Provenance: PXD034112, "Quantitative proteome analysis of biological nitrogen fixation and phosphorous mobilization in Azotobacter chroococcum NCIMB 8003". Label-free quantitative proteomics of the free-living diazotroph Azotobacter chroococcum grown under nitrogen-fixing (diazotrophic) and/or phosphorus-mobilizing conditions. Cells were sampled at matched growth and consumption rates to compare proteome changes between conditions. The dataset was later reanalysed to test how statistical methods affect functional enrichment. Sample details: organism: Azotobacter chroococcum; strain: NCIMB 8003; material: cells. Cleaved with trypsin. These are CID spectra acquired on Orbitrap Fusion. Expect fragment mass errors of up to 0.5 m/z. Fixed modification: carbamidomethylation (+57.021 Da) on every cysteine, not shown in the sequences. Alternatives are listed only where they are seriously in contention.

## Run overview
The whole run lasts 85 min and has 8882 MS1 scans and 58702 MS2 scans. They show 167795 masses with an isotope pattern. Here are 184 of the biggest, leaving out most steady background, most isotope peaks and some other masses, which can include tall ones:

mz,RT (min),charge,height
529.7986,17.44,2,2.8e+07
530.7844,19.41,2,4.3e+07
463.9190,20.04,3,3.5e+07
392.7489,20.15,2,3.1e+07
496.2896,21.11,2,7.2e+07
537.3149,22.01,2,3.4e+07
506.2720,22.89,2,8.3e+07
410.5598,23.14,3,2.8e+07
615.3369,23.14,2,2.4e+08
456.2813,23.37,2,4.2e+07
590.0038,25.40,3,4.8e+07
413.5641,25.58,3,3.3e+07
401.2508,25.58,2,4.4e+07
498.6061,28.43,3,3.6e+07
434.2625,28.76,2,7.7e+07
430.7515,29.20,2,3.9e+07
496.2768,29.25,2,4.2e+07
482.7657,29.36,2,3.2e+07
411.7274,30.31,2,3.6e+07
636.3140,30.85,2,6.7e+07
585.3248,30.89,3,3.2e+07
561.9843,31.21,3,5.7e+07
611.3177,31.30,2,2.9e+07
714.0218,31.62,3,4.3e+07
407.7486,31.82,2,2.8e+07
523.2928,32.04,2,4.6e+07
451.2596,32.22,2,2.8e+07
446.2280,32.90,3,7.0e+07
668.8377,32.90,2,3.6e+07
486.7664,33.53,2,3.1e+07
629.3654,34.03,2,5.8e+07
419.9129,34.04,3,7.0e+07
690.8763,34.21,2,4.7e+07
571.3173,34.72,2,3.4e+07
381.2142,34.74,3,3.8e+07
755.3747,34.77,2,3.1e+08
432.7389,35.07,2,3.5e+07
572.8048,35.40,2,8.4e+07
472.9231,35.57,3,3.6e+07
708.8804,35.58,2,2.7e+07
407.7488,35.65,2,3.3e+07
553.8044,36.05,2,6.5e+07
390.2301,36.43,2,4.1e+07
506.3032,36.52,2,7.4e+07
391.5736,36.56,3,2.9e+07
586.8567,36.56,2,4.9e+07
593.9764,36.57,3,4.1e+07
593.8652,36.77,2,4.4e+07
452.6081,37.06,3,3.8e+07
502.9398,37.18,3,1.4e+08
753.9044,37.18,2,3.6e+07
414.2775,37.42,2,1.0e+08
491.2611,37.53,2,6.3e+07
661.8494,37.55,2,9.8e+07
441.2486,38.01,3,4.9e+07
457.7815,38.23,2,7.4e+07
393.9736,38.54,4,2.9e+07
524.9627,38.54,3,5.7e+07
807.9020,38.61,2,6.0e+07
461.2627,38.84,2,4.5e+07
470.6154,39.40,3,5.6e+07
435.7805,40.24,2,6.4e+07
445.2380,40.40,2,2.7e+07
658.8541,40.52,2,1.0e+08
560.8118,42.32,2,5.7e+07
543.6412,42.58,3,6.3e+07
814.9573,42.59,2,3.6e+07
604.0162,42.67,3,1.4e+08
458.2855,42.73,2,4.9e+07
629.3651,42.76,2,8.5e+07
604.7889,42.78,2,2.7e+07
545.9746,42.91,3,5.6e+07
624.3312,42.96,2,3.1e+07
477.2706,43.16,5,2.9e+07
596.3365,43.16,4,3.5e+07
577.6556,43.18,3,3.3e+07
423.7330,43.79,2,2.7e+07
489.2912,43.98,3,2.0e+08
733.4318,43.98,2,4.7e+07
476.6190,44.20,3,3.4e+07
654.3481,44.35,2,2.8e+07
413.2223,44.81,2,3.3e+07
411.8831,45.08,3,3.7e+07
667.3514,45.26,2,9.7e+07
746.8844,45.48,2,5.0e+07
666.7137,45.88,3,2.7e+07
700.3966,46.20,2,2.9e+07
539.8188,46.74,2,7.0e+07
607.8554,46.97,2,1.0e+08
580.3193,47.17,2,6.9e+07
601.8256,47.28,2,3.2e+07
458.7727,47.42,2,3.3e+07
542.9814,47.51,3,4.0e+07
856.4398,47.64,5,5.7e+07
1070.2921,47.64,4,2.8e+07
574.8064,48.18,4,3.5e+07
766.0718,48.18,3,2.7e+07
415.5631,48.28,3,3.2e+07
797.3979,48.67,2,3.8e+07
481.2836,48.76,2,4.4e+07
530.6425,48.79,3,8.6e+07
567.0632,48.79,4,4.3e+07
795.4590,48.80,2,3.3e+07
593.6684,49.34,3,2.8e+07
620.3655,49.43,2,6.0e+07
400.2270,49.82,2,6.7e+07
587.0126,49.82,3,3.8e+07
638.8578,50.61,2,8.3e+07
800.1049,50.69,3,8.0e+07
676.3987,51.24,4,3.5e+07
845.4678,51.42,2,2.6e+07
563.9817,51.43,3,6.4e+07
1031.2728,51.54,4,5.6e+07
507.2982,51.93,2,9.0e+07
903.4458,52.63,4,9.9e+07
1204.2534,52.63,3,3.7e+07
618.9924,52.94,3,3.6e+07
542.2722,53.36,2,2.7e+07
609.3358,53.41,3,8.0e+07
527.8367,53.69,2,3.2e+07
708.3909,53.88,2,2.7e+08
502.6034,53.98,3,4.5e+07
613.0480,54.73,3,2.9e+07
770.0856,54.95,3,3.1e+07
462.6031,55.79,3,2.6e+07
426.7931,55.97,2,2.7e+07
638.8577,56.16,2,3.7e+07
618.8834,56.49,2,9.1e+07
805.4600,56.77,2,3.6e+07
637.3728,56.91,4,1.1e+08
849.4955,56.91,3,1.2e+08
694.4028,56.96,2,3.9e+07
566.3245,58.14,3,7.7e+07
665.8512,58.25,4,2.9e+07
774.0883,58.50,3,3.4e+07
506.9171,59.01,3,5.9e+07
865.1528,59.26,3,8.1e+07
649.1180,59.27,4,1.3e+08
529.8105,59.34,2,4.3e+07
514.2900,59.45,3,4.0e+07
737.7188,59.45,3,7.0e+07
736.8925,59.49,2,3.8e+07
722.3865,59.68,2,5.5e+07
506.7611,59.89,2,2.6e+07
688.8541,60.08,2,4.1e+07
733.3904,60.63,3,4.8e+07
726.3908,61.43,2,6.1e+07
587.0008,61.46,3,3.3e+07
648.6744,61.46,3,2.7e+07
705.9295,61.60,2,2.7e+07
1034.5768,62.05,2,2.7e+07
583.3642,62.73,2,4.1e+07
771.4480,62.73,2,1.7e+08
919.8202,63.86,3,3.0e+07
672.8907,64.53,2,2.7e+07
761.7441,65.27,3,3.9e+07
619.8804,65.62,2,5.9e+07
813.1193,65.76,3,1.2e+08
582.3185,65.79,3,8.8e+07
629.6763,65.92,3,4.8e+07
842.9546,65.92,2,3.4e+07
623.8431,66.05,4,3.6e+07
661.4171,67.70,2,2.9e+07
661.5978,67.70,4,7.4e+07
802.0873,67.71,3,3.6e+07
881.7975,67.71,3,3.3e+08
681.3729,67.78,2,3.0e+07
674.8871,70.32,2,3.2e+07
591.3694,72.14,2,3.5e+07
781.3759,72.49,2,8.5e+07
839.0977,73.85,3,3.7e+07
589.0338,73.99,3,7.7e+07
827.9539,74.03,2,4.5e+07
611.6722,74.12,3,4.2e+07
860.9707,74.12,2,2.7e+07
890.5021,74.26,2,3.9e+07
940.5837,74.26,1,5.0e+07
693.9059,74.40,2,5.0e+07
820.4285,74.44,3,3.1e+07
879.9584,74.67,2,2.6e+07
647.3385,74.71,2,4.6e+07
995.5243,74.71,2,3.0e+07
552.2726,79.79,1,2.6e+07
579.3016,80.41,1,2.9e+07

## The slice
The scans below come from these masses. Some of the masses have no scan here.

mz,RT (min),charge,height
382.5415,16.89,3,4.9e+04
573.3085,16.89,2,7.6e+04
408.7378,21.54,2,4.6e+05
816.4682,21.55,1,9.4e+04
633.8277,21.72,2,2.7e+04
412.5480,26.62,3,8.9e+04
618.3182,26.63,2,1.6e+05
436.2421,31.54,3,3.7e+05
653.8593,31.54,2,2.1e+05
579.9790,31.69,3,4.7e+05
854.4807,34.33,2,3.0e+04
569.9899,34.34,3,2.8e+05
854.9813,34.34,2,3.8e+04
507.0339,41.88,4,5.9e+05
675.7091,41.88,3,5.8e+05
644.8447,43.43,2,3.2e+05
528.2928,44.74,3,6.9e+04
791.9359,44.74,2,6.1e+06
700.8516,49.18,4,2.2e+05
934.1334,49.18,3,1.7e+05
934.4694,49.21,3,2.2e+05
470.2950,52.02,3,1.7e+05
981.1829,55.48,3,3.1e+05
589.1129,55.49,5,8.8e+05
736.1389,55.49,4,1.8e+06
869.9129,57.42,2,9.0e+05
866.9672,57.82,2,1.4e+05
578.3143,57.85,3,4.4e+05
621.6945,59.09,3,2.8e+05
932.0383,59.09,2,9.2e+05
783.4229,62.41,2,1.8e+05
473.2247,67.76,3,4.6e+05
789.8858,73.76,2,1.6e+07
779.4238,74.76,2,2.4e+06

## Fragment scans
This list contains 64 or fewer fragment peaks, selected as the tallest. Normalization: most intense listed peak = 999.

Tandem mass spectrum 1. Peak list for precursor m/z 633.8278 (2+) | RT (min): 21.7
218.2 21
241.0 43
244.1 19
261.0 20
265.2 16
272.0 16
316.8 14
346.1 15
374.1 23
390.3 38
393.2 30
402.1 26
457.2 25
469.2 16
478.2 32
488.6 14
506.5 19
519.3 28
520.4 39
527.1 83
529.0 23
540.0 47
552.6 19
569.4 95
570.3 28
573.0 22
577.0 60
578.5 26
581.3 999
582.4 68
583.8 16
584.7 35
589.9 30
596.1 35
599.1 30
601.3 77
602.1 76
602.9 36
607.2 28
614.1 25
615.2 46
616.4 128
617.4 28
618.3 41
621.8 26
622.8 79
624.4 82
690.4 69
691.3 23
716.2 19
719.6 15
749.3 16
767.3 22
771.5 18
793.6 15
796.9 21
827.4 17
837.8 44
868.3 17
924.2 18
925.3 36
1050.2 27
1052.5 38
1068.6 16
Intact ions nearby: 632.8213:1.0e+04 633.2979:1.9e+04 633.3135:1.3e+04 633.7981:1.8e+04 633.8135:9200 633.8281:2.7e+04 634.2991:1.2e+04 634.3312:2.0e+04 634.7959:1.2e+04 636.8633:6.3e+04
Shortlist: no reliable match

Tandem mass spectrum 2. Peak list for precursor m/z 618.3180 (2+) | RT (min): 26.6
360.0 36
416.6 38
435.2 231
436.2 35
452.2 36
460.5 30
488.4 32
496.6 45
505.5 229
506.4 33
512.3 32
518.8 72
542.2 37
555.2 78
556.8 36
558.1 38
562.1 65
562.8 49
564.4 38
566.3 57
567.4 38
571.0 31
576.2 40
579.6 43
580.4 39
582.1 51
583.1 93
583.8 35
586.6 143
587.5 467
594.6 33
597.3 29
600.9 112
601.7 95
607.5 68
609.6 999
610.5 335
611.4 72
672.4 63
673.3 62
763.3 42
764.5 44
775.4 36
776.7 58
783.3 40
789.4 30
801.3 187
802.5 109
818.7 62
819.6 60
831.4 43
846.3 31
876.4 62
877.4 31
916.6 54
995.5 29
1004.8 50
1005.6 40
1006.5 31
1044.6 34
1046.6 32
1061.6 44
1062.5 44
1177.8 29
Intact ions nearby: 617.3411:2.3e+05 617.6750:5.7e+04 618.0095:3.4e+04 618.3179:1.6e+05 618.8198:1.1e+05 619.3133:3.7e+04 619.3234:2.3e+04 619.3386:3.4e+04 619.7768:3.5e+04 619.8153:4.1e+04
Shortlist: {"RYDEQALQGR": "high"}
Assignments: 672.4 (y6), 801.3 (y7), 435.2 (b3), 763.3 (b6), 876.4 (b7), 783.3 (y7-H2O), 1062.5 (y9-NH3), 609.6 (precursor-H2O(2+)), 436.2 (b3+i), 877.4 (b7+i)

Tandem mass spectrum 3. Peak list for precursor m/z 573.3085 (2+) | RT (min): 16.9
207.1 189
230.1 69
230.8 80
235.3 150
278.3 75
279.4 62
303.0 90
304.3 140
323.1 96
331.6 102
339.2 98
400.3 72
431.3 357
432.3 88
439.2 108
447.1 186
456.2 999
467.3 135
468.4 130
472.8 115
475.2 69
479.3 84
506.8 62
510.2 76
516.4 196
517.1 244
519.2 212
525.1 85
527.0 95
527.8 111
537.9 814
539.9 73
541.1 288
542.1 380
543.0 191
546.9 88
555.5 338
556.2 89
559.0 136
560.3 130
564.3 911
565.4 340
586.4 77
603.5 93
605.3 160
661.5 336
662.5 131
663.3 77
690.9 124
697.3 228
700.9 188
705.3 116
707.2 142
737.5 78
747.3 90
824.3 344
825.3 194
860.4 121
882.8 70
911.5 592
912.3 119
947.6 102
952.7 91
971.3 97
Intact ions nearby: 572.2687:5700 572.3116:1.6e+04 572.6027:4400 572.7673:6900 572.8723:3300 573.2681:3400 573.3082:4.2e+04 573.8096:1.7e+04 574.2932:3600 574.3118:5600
Shortlist: {"AYSYTEKKR": "very high"}
Assignments: 303.0 (y2), 431.3 (y3), 560.3 (y4), 661.5 (y5), 824.3 (y6), 911.5 (y7), 456.2 (y7(2+)), 537.9 (y8(2+)), 235.3 (b2), 586.4 (b5), 971.3 (b8), 467.3 (b4-H2O), 697.3 (b6-H2O), 207.1 (a2), 564.3 (precursor-H2O(2+)), 432.3 (y3+i), 662.5 (y5+i)

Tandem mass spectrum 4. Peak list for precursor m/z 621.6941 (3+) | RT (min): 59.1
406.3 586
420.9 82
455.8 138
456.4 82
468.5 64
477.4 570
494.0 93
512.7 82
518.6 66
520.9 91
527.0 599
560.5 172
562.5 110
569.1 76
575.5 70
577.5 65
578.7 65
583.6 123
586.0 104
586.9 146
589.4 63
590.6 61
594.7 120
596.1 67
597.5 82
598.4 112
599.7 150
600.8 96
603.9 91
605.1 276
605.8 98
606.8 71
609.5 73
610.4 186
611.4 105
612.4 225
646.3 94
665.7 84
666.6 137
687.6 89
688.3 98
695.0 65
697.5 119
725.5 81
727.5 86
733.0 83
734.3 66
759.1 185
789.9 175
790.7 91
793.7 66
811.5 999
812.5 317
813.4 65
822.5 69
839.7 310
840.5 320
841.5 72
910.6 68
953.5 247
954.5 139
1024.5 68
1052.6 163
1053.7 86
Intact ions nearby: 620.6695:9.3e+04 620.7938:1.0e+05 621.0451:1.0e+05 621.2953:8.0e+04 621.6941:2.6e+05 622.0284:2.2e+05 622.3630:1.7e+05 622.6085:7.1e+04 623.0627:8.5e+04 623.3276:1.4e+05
Shortlist: {"EGVQQNAILVPQQAVIR": "high"}
Assignments: 811.5 (y7), 406.3 (y7(2+)), 910.6 (y8), 455.8 (y8(2+)), 512.7 (y9(2+)), 569.1 (y10(2+)), 725.5 (y13(2+)), 789.9 (y14(2+)), 727.5 (b7), 840.5 (b8), 420.9 (b8(2+)), 953.5 (b9), 477.4 (b9(2+)), 1052.6 (b10), 527.0 (b10(2+)), 575.5 (b11(2+)), 822.5 (b8-H2O), 468.5 (b9-H2O(2+)), 812.5 (y7+i), 841.5 (b8+i), 954.5 (b9+i), 1053.7 (b10+i)

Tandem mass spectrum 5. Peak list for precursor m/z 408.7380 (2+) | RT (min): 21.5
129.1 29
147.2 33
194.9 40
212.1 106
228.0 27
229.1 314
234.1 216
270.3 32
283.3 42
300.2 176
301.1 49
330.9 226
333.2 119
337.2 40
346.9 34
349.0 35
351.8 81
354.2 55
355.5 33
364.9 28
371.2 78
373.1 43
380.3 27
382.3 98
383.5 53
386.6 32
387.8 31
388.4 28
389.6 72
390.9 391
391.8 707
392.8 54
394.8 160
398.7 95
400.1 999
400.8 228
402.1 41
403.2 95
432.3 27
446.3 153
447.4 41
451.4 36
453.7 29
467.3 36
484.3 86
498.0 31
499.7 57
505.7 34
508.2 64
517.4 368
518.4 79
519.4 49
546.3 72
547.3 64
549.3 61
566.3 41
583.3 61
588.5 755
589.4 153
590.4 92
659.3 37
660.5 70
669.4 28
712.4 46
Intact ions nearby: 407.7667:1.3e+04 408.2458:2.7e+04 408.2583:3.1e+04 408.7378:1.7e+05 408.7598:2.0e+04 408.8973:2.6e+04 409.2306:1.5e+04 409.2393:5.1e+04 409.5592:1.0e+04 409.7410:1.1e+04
Shortlist: {"NNAALVSK": "very high"}
Assignments: 147.2 (y1), 234.1 (y2), 333.2 (y3), 446.3 (y4), 517.4 (y5), 588.5 (y6), 351.8 (y7(2+)), 229.1 (b2), 300.2 (b3), 371.2 (b4), 484.3 (b5), 583.3 (b6), 212.1 (b2-NH3), 354.2 (b4-NH3), 467.3 (b5-NH3), 566.3 (b6-NH3), 400.1 (precursor-H2O(2+)), 447.4 (y4+i), 518.4 (y5+i), 589.4 (y6+i)

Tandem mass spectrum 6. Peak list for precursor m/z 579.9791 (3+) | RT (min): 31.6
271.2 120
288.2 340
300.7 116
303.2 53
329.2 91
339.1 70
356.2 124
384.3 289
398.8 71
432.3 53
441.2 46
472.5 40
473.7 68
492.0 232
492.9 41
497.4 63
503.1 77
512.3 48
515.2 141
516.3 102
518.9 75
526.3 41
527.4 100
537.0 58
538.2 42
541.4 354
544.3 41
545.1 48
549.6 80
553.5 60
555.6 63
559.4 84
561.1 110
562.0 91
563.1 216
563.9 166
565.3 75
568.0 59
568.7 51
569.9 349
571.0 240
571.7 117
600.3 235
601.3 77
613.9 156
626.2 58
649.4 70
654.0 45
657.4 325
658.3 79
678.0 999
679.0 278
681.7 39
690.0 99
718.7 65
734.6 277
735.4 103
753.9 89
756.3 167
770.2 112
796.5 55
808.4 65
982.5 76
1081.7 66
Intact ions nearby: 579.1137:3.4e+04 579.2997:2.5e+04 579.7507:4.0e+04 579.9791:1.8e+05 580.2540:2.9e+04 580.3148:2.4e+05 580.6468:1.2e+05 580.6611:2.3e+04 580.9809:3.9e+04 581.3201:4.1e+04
Shortlist: {"AGAALGAAGRGEVGPAEGAR": "very high"}
Assignments: 303.2 (y3), 432.3 (y4), 600.3 (y6), 300.7 (y6(2+)), 657.4 (y7), 329.2 (y7(2+)), 756.3 (y8), 613.9 (y13(2+)), 649.4 (y14(2+)), 678.0 (y15(2+)), 734.6 (y16(2+)), 770.2 (y17(2+)), 271.2 (b4), 384.3 (b5), 441.2 (b6), 512.3 (b7), 796.5 (b10), 398.8 (b10(2+)), 982.5 (b12), 492.0 (b12(2+)), 1081.7 (b13), 541.4 (b13(2+)), 569.9 (b14(2+)), 654.0 (b16(2+)), 565.3 (b8-H2O), 561.1 (b14-H2O(2+)), 601.3 (y6+i), 658.3 (y7+i)

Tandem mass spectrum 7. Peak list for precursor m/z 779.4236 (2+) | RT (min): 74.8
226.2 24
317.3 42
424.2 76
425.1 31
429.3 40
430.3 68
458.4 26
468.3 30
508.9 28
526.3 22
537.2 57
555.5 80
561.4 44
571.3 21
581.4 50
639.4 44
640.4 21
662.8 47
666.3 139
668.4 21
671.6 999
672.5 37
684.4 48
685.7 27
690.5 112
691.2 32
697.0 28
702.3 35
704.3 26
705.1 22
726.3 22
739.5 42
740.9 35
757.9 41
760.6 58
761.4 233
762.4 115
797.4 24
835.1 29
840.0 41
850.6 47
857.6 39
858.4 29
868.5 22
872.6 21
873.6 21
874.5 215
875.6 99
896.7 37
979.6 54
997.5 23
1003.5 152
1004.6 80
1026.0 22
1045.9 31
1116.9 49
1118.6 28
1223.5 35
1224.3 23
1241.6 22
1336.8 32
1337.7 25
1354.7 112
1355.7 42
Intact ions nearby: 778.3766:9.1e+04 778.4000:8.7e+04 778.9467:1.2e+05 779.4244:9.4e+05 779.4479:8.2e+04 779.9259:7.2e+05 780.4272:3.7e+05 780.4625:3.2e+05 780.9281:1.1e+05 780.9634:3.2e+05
Shortlist: {"ESPQLELAEMLIGK": "very high"}
Assignments: 317.3 (y3), 430.3 (y4), 561.4 (y5), 690.5 (y6), 761.4 (y7), 874.5 (y8), 1003.5 (y9), 671.6 (y12(2+)), 555.5 (b5), 684.4 (b6), 797.4 (b7), 868.5 (b8), 997.5 (b9), 1241.6 (b11), 1354.7 (b12), 857.6 (y8-NH3), 424.2 (b4-H2O), 666.3 (b6-H2O), 1336.8 (b12-H2O), 762.4 (y7+i), 875.6 (y8+i), 1004.6 (y9+i), 1355.7 (b12+i)

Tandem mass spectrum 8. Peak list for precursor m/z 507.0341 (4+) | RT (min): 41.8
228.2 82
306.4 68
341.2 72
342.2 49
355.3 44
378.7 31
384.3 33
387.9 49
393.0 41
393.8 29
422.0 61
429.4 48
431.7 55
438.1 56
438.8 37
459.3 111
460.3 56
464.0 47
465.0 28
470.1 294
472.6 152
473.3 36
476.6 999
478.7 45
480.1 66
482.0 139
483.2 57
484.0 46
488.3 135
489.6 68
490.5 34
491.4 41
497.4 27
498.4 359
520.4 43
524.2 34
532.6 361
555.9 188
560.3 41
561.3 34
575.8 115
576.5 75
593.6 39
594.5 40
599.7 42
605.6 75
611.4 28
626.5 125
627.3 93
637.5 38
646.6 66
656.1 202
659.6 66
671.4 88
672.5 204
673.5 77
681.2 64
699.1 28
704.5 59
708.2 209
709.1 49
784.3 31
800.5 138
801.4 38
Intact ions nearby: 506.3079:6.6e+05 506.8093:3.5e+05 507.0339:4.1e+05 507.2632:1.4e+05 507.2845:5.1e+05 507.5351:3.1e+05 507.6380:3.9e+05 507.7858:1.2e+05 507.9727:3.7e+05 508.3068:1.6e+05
Shortlist: {"KTPGVQYTSPGAGVVSAIHR": "very high"}
Assignments: 532.6 (y11(2+)), 575.8 (y12(2+)), 626.5 (y13(2+)), 708.2 (y14(2+)), 472.6 (y14(3+)), 384.3 (b4), 611.4 (b6), 482.0 (b9(2+)), 672.5 (b14(2+))

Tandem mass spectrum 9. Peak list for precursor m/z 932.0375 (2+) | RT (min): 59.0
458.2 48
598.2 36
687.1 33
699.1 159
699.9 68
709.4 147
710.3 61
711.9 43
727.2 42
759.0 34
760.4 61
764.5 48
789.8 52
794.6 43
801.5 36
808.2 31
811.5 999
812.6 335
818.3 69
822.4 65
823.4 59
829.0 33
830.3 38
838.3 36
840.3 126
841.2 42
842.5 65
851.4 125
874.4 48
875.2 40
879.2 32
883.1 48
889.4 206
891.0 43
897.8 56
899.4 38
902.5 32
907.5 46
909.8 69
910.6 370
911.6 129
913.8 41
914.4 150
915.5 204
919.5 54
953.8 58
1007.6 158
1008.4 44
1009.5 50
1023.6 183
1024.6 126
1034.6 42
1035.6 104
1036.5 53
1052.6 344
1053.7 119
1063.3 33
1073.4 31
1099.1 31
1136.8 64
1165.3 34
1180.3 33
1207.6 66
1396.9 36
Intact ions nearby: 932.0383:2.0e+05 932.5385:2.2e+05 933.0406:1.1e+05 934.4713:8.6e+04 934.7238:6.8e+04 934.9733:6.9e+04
Same neutral mass as scan 4, in a different charge state and at about the same time. The peaks in common include scan 4's b8, b10, y7 and y8.
Shortlist: {"EGVQQNAILVPQQAVIR": "high"}
Assignments: 458.2 (y4), 811.5 (y7), 910.6 (y8), 1023.6 (y9), 1136.8 (y10), 840.3 (b8), 1052.6 (b10), 794.6 (y7-NH3), 709.4 (b7-H2O), 822.4 (b8-H2O), 1034.6 (b10-H2O), 1035.6 (b10-NH3), 812.6 (y7+i), 841.2 (b8+i), 911.6 (y8+i), 1024.6 (y9+i), 1036.5 (b10-NH3+i), 1053.7 (b10+i)

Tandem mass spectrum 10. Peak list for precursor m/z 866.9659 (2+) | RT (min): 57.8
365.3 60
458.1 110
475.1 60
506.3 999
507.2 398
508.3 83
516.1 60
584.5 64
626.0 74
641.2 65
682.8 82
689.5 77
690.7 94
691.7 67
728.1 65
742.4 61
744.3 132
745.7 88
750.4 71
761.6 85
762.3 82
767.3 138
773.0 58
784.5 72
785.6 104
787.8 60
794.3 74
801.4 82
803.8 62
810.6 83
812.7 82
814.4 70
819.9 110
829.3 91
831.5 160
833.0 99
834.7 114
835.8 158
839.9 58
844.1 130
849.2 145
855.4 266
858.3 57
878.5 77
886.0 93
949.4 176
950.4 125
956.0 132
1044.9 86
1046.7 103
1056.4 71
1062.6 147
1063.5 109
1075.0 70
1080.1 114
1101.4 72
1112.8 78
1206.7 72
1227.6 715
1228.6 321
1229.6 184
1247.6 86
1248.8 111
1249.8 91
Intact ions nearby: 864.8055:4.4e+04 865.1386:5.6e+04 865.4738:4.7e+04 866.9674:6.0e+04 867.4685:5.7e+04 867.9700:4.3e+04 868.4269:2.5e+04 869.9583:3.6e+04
Shortlist: {"MGIALGKLAQEDPSFR": "very high"}
Assignments: 506.3 (y4), 750.4 (y6), 878.5 (y7), 949.4 (y8), 475.1 (y8(2+)), 1062.6 (y9), 1247.6 (y11), 773.0 (y14(2+)), 801.4 (y15(2+)), 784.5 (b8), 855.4 (b9), 1227.6 (b12), 507.2 (y4+i), 950.4 (y8+i), 1063.5 (y9+i), 1228.6 (b12+i)

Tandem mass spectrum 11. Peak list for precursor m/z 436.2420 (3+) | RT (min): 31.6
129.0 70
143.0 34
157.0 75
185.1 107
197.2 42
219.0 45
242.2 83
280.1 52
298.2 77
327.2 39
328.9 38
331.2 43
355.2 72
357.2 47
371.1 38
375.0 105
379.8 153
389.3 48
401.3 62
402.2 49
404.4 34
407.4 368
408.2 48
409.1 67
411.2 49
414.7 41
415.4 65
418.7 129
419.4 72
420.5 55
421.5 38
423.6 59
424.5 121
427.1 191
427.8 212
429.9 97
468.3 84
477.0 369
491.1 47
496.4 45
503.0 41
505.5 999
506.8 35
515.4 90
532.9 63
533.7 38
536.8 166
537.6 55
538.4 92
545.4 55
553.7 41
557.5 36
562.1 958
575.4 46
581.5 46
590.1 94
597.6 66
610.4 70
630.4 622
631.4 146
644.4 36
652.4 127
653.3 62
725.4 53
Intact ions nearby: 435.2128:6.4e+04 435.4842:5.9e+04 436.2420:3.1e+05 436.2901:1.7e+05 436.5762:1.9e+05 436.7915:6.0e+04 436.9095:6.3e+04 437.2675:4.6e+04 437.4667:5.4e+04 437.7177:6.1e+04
Shortlist: {"SPIGPMQQHIAK": "very high"}
Assignments: 331.2 (y3), 468.3 (y4), 242.2 (y6(3+)), 477.0 (y8(2+)), 505.5 (y9(2+)), 562.1 (y10(2+)), 375.0 (y10(3+)), 610.4 (y11(2+)), 407.4 (y11(3+)), 185.1 (b2), 298.2 (b3), 355.2 (b4)

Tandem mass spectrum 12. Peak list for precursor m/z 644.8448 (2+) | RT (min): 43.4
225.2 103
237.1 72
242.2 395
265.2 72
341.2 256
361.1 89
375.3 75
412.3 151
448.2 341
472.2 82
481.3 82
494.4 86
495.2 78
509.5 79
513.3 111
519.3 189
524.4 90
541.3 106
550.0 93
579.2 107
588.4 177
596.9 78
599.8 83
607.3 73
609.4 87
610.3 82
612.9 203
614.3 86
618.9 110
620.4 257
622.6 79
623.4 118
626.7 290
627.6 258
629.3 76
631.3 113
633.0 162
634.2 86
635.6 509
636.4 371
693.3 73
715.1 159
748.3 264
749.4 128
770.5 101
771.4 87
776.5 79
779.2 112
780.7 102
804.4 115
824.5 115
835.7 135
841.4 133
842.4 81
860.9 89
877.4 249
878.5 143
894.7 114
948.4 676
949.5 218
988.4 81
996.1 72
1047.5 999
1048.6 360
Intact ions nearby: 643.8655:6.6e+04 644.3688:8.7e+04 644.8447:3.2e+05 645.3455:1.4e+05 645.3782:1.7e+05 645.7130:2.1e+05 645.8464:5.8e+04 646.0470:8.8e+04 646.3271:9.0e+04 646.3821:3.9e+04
Shortlist: {"IQVAEQTASWR": "very high"}
Assignments: 361.1 (y2), 448.2 (y3), 519.3 (y4), 620.4 (y5), 748.3 (y6), 877.4 (y7), 948.4 (y8), 1047.5 (y9), 588.4 (y10(2+)), 242.2 (b2), 341.2 (b3), 412.3 (b4), 541.3 (b5), 770.5 (b7), 841.4 (b8), 225.2 (b2-NH3), 824.5 (b8-NH3), 513.3 (a5), 635.6 (precursor-H2O(2+)), 749.4 (y6+i), 842.4 (b8+i), 878.5 (y7+i), 949.5 (y8+i), 1048.6 (y9+i)

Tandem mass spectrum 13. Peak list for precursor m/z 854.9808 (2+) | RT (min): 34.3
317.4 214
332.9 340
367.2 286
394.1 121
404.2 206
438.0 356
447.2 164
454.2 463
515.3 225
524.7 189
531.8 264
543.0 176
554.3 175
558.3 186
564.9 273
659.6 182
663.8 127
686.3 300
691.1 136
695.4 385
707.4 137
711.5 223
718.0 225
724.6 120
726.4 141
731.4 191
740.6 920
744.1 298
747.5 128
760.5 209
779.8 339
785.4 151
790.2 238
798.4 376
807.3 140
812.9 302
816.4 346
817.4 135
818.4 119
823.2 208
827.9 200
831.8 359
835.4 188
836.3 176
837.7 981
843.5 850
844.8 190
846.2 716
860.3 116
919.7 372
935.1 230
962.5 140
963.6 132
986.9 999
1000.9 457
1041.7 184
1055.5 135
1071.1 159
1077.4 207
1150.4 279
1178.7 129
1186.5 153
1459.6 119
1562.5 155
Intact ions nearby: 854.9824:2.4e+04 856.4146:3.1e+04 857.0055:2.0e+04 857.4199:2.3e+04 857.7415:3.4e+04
Shortlist: {"STQKITSAMEKVAVSK isolated at M+1": "low"}
Assignments: 404.2 (y4), 760.5 (y7), 962.5 (y9), 1150.4 (y11), 317.4 (b3), 558.3 (b5), 1077.4 (b10)

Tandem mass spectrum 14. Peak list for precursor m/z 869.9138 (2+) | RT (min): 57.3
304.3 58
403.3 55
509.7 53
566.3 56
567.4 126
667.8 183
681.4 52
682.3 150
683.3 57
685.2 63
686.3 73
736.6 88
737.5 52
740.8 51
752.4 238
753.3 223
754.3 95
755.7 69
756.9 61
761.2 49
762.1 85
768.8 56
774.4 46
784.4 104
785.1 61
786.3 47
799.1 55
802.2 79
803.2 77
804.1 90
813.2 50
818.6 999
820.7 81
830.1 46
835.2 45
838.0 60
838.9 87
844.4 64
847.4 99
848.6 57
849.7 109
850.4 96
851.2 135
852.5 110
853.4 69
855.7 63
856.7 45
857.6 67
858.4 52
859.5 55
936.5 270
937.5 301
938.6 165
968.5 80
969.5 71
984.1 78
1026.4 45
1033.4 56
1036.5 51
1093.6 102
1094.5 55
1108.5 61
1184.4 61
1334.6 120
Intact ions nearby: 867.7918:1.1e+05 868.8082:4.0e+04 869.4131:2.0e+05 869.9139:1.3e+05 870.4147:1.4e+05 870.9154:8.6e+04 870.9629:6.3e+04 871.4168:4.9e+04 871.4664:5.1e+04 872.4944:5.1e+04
Shortlist: {"EESGDQGVALADYVER isolated at M+1": "high"}
Assignments: 304.3 (y2), 566.3 (y4), 681.4 (y5), 752.4 (y6), 936.5 (y8), 802.2 (b8), 847.4 (y7-H2O), 685.2 (b7-H2O), 686.3 (b7-NH3), 784.4 (b8-H2O), 968.5 (b10-H2O), 774.4 (a8), 848.6 (y7-H2O+i)

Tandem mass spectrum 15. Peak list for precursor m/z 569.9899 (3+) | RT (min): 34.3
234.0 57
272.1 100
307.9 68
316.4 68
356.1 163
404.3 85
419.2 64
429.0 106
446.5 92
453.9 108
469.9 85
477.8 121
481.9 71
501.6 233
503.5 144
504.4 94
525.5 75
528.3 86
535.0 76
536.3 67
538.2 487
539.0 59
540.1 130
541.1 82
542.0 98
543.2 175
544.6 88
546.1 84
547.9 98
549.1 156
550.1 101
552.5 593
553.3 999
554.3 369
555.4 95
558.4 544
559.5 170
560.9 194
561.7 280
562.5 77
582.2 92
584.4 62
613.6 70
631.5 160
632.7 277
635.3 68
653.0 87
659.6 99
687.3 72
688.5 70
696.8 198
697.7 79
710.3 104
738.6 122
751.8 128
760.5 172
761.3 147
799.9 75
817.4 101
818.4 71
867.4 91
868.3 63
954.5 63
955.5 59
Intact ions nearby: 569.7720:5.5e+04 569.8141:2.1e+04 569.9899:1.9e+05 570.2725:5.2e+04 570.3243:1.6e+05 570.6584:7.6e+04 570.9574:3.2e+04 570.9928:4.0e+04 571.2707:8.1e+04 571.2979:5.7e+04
Shortlist: {"STQKITSAMEKVAVSK": "very high"}
Assignments: 234.0 (y2), 404.3 (y4), 503.5 (y5), 631.5 (y6), 446.5 (y8(2+)), 481.9 (y9(2+)), 525.5 (y10(2+)), 632.7 (y12(2+)), 696.8 (y13(2+)), 558.4 (b5), 659.6 (b6), 817.4 (b8), 653.0 (b12(2+)), 760.5 (y7 or y14(2+)), 559.5 (b5+i)

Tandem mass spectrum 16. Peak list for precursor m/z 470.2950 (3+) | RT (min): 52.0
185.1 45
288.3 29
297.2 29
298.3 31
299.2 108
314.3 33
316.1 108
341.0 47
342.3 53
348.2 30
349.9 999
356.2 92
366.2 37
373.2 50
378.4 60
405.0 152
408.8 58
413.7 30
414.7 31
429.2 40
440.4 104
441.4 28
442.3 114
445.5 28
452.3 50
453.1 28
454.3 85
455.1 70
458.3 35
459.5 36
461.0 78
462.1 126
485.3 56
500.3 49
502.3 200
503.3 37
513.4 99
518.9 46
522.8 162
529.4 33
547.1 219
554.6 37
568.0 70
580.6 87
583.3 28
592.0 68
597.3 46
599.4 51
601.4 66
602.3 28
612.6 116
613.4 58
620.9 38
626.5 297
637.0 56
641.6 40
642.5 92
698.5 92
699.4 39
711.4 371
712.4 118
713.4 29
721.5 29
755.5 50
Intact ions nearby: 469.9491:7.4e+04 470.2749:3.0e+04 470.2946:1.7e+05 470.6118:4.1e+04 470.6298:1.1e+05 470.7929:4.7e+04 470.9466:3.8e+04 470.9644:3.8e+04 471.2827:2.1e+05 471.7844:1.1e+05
Shortlist: {"LLKLDGAPVEVVR": "very high"}
Assignments: 373.2 (y3), 502.3 (y4), 601.4 (y5), 698.5 (y6), 349.9 (y6(2+)), 711.4 (b7), 454.3 (b9(2+)), 440.4 (a4), 356.2 (b7(2+) or y3-NH3), 405.0 (b8(2+) or y8-H2O(2+)), 503.3 (y4+i), 602.3 (y5+i), 699.4 (y6+i), 712.4 (b7+i)

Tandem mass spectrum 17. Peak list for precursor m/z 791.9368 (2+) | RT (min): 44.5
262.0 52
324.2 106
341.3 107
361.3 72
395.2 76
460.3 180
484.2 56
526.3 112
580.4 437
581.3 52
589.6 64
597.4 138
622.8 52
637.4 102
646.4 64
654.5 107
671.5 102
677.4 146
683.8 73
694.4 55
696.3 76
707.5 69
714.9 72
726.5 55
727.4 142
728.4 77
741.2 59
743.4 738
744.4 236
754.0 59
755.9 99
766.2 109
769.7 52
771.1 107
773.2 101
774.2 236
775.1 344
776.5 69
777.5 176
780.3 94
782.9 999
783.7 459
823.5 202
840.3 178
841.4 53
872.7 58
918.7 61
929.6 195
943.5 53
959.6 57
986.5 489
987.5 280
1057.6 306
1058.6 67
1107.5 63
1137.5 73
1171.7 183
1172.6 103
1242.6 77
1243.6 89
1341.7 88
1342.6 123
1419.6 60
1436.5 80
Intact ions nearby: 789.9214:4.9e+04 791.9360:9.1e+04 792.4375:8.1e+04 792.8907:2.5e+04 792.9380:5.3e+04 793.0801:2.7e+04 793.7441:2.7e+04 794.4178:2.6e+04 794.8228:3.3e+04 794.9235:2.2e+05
Shortlist: {"QIVANAGGEPSVVVDK": "very high"}
Assignments: 262.0 (y2), 361.3 (y3), 460.3 (y4), 646.4 (y6), 743.4 (y7), 929.6 (y9), 986.5 (y10), 1057.6 (y11), 1171.7 (y12), 1242.6 (y13), 1341.7 (y14), 671.5 (y14(2+)), 341.3 (b3), 526.3 (b5), 597.4 (b6), 654.5 (b7), 840.3 (b9), 726.5 (y7-NH3), 324.2 (b3-NH3), 395.2 (b4-NH3), 580.4 (b6-NH3), 637.4 (b7-NH3), 694.4 (b8-NH3), 823.5 (b9-NH3), 782.9 (precursor-H2O(2+)), 581.3 (b6-NH3+i), 744.4 (y7+i), 841.4 (b9+i), 987.5 (y10+i), 1058.6 (y11+i), 1172.6 (y12+i)

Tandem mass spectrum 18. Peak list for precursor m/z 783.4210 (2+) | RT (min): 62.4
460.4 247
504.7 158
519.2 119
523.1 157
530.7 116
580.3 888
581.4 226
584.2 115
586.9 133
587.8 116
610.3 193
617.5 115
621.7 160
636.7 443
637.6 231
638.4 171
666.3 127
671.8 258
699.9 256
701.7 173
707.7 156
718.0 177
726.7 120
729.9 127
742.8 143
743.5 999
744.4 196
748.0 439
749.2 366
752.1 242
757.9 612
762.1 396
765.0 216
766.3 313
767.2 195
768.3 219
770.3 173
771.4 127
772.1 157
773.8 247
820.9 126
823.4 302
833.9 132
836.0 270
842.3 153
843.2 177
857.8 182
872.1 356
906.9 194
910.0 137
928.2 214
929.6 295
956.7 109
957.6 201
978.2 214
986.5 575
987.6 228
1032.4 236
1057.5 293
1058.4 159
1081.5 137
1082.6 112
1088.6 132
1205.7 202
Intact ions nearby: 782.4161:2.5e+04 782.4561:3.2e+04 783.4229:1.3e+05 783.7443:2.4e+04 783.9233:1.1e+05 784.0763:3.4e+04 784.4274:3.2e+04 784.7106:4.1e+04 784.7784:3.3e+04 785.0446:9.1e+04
Relative to scan 17, the neutral mass is about 17.03 Da lighter. The peaks in common include that scan's y4, y7, y9, y10 and y11. Shifted by that mass: that scan's b6 to 580.3, b9 to 823.4.
Shortlist: {"[-17.0265]-QIVANAGGEPSVVVDK": "very high"}
Assignments: 460.4 (y4), 743.5 (y7), 929.6 (y9), 986.5 (y10), 1057.5 (y11), 580.3 (b6), 823.4 (b9), 1205.7 (b13), 1088.6 (b12-H2O), 581.4 (b6+i), 744.4 (y7+i), 987.6 (y10+i), 1058.4 (y11+i)

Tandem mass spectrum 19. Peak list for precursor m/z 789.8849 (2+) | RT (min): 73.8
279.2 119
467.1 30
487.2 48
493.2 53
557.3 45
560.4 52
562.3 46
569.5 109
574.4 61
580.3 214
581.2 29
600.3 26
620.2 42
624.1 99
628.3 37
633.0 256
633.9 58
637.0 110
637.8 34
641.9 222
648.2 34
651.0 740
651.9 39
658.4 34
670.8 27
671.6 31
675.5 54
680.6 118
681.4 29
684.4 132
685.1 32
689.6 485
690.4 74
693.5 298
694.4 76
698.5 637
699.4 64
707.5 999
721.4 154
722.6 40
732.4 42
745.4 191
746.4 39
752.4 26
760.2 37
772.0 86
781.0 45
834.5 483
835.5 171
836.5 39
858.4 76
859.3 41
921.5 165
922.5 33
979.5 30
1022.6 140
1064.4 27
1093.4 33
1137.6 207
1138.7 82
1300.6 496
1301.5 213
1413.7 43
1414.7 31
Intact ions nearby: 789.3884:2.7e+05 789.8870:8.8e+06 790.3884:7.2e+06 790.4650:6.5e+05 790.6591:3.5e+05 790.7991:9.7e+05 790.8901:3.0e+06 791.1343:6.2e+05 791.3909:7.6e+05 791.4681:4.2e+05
Shortlist: {"NRESSFLSTDYIF": "very high"}
Assignments: 279.2 (y2), 658.4 (y5), 745.4 (y6), 487.2 (b4), 574.4 (b5), 721.4 (b6), 834.5 (b7), 921.5 (b8), 1022.6 (b9), 1137.6 (b10), 569.5 (b10(2+)), 1300.6 (b11), 651.0 (b11(2+)), 1413.7 (b12), 707.5 (b12(2+)), 698.5 (b12-H2O(2+)), 693.5 (a6), 781.0 (precursor-H2O(2+)), 722.6 (b6+i), 746.4 (y6+i), 835.5 (b7+i), 922.5 (b8+i), 1138.7 (b10+i), 1301.5 (b11+i), 1414.7 (b12+i)

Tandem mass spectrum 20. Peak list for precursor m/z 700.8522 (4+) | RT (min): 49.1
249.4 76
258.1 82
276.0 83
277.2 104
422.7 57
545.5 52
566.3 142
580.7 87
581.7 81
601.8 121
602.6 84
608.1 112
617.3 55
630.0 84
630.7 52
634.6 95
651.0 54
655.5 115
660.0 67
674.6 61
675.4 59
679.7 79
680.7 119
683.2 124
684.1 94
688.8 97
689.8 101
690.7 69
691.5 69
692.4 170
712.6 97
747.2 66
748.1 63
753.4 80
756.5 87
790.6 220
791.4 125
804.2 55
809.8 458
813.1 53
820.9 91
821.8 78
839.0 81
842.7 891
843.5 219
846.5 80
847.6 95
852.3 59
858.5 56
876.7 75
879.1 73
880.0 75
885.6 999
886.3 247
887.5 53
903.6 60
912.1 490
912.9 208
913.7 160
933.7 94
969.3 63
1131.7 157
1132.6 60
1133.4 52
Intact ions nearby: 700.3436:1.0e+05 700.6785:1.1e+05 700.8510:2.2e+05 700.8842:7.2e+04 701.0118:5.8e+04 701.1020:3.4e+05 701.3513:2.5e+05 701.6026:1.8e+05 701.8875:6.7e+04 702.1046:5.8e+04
Shortlist: {"LREIAEMGMEEDSGKPKEPQIGVQE": "very high"}
Assignments: 276.0 (y2), 545.5 (y5), 655.5 (y12(2+)), 756.5 (y14(2+)), 820.9 (y15(2+)), 885.6 (y16(2+)), 580.7 (b10(2+)), 839.0 (b15(2+)), 790.6 (b21(3+)), 809.8 (b22(3+)), 842.7 (b23(3+)), 258.1 (y2-H2O), 753.4 (y7-NH3), 566.3 (b5-NH3)

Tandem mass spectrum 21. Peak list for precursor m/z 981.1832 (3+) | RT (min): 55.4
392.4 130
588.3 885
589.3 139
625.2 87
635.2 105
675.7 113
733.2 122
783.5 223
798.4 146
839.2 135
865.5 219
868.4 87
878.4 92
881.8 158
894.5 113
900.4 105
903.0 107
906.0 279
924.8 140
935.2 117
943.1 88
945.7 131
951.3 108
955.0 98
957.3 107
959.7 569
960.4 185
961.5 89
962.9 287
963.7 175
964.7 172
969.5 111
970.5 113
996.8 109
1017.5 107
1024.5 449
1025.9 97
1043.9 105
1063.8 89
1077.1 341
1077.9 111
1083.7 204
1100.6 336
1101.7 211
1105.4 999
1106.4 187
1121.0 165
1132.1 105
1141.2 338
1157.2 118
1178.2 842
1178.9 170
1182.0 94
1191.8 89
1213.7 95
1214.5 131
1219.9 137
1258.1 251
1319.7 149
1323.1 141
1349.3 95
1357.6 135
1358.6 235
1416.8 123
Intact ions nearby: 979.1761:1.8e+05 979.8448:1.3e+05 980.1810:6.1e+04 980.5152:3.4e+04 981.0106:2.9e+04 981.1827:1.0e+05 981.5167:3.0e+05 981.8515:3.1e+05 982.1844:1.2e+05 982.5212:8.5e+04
Shortlist: {"VQAESFAGPHPAGLAGTHIHFLDPVSASK": "high"}
Assignments: 392.4 (y4), 588.3 (y6), 1100.6 (y10), 1213.7 (y11), 959.7 (y19(2+)), 1105.4 (y22(2+)), 1214.5 (y24(2+)), 1258.1 (y25(2+)), 1357.6 (y27(2+)), 733.2 (b7), 1024.5 (b10), 1063.8 (b21(2+)), 798.4 (y8-H2O), 1083.7 (y10-NH3), 589.3 (y6+i), 1101.7 (y10+i)

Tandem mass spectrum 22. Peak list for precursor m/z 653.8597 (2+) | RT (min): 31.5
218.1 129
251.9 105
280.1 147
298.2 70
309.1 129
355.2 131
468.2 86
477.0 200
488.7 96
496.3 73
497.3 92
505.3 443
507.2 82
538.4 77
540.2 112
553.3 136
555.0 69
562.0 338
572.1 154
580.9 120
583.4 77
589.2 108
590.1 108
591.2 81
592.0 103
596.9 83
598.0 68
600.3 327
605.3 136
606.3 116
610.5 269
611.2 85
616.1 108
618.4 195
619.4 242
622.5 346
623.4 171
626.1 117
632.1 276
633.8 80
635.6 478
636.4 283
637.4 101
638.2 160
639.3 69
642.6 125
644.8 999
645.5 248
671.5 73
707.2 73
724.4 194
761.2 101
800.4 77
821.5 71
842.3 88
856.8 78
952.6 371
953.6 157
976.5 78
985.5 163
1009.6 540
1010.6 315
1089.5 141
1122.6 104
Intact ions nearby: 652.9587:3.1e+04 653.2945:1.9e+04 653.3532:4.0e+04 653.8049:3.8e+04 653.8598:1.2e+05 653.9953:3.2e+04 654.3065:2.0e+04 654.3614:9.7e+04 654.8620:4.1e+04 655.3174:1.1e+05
Same neutral mass as scan 11, at another charge and at about the same time. Shared peaks include that scan's b3, b4, y4, y8(2+), y9(2+), y10(2+) and y11(2+).
Shortlist: {"SPIGPMQQHIAK": "very high"}
Assignments: 218.1 (y2), 468.2 (y4), 724.4 (y6), 952.6 (y8), 477.0 (y8(2+)), 1009.6 (y9), 505.3 (y9(2+)), 1122.6 (y10), 562.0 (y10(2+)), 610.5 (y11(2+)), 298.2 (b3), 355.2 (b4), 583.4 (b6), 976.5 (b9), 1089.5 (b10), 280.1 (b3-H2O), 821.5 (b8-H2O), 644.8 (precursor-H2O(2+)), 953.6 (y8+i), 1010.6 (y9+i)

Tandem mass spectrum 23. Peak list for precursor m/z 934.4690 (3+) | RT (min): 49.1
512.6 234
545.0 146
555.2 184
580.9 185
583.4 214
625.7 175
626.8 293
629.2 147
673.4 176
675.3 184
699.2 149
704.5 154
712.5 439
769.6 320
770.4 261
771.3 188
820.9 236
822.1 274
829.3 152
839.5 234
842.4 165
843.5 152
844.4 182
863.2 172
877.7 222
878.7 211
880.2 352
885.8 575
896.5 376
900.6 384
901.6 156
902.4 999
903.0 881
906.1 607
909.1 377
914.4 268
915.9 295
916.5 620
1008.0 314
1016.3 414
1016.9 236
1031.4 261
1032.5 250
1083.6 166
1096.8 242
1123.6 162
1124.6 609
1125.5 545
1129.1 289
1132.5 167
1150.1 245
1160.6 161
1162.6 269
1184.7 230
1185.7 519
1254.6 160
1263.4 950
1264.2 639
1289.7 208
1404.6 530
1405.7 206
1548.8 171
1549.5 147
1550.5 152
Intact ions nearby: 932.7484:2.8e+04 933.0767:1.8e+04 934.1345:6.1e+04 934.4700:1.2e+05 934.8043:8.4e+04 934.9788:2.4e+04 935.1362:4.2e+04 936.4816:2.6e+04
Shortlist: {"LREIAEMGMEEDSGKPKEPQIGVQE isolated at M+1": "very high"}
Assignments: 673.4 (y6), 1124.6 (y10), 699.2 (y13(2+)), 820.9 (y15(2+)), 885.8 (y16(2+)), 896.5 (y24(3+)), 583.4 (b5), 712.5 (b6), 900.6 (b8), 1031.4 (b9), 1160.6 (b10), 580.9 (b10(2+)), 1289.7 (b11), 1404.6 (b12), 1548.8 (b14), 1016.3 (b18(2+)), 1263.4 (b23(2+)), 901.6 (b8+i), 1125.5 (y10+i), 1405.7 (b12+i)

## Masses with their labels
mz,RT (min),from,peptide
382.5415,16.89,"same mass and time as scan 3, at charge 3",AYSYTEKKR
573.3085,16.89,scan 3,AYSYTEKKR
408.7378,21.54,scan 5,NNAALVSK
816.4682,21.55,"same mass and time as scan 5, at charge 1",NNAALVSK
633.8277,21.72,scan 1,unlabelled
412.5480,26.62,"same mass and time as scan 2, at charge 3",RYDEQALQGR
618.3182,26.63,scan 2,RYDEQALQGR
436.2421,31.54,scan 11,SPIGPMQQHIAK
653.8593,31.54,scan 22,SPIGPMQQHIAK
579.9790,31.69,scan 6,AGAALGAAGRGEVGPAEGAR
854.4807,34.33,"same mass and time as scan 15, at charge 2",STQKITSAMEKVAVSK
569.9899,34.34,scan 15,STQKITSAMEKVAVSK
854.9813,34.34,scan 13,STQKITSAMEKVAVSK isolated at M+1 (uncertain)
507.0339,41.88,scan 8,KTPGVQYTSPGAGVVSAIHR
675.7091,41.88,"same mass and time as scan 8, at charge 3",KTPGVQYTSPGAGVVSAIHR
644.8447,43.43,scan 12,IQVAEQTASWR
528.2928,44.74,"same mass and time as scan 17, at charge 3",QIVANAGGEPSVVVDK
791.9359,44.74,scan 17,QIVANAGGEPSVVVDK
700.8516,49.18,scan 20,LREIAEMGMEEDSGKPKEPQIGVQE
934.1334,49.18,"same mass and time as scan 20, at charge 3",LREIAEMGMEEDSGKPKEPQIGVQE
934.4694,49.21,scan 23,LREIAEMGMEEDSGKPKEPQIGVQE isolated at M+1
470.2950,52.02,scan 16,LLKLDGAPVEVVR
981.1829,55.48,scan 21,VQAESFAGPHPAGLAGTHIHFLDPVSASK
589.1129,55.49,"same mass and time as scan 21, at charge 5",VQAESFAGPHPAGLAGTHIHFLDPVSASK
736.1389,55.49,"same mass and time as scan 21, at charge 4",VQAESFAGPHPAGLAGTHIHFLDPVSASK
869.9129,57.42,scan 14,EESGDQGVALADYVER isolated at M+1
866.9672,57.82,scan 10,MGIALGKLAQEDPSFR
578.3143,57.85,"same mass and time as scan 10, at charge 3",MGIALGKLAQEDPSFR
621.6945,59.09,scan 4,EGVQQNAILVPQQAVIR
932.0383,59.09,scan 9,EGVQQNAILVPQQAVIR
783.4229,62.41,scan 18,[-17.0265]-QIVANAGGEPSVVVDK
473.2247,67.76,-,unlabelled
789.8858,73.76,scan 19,NRESSFLSTDYIF
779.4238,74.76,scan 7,ESPQLELAEMLIGK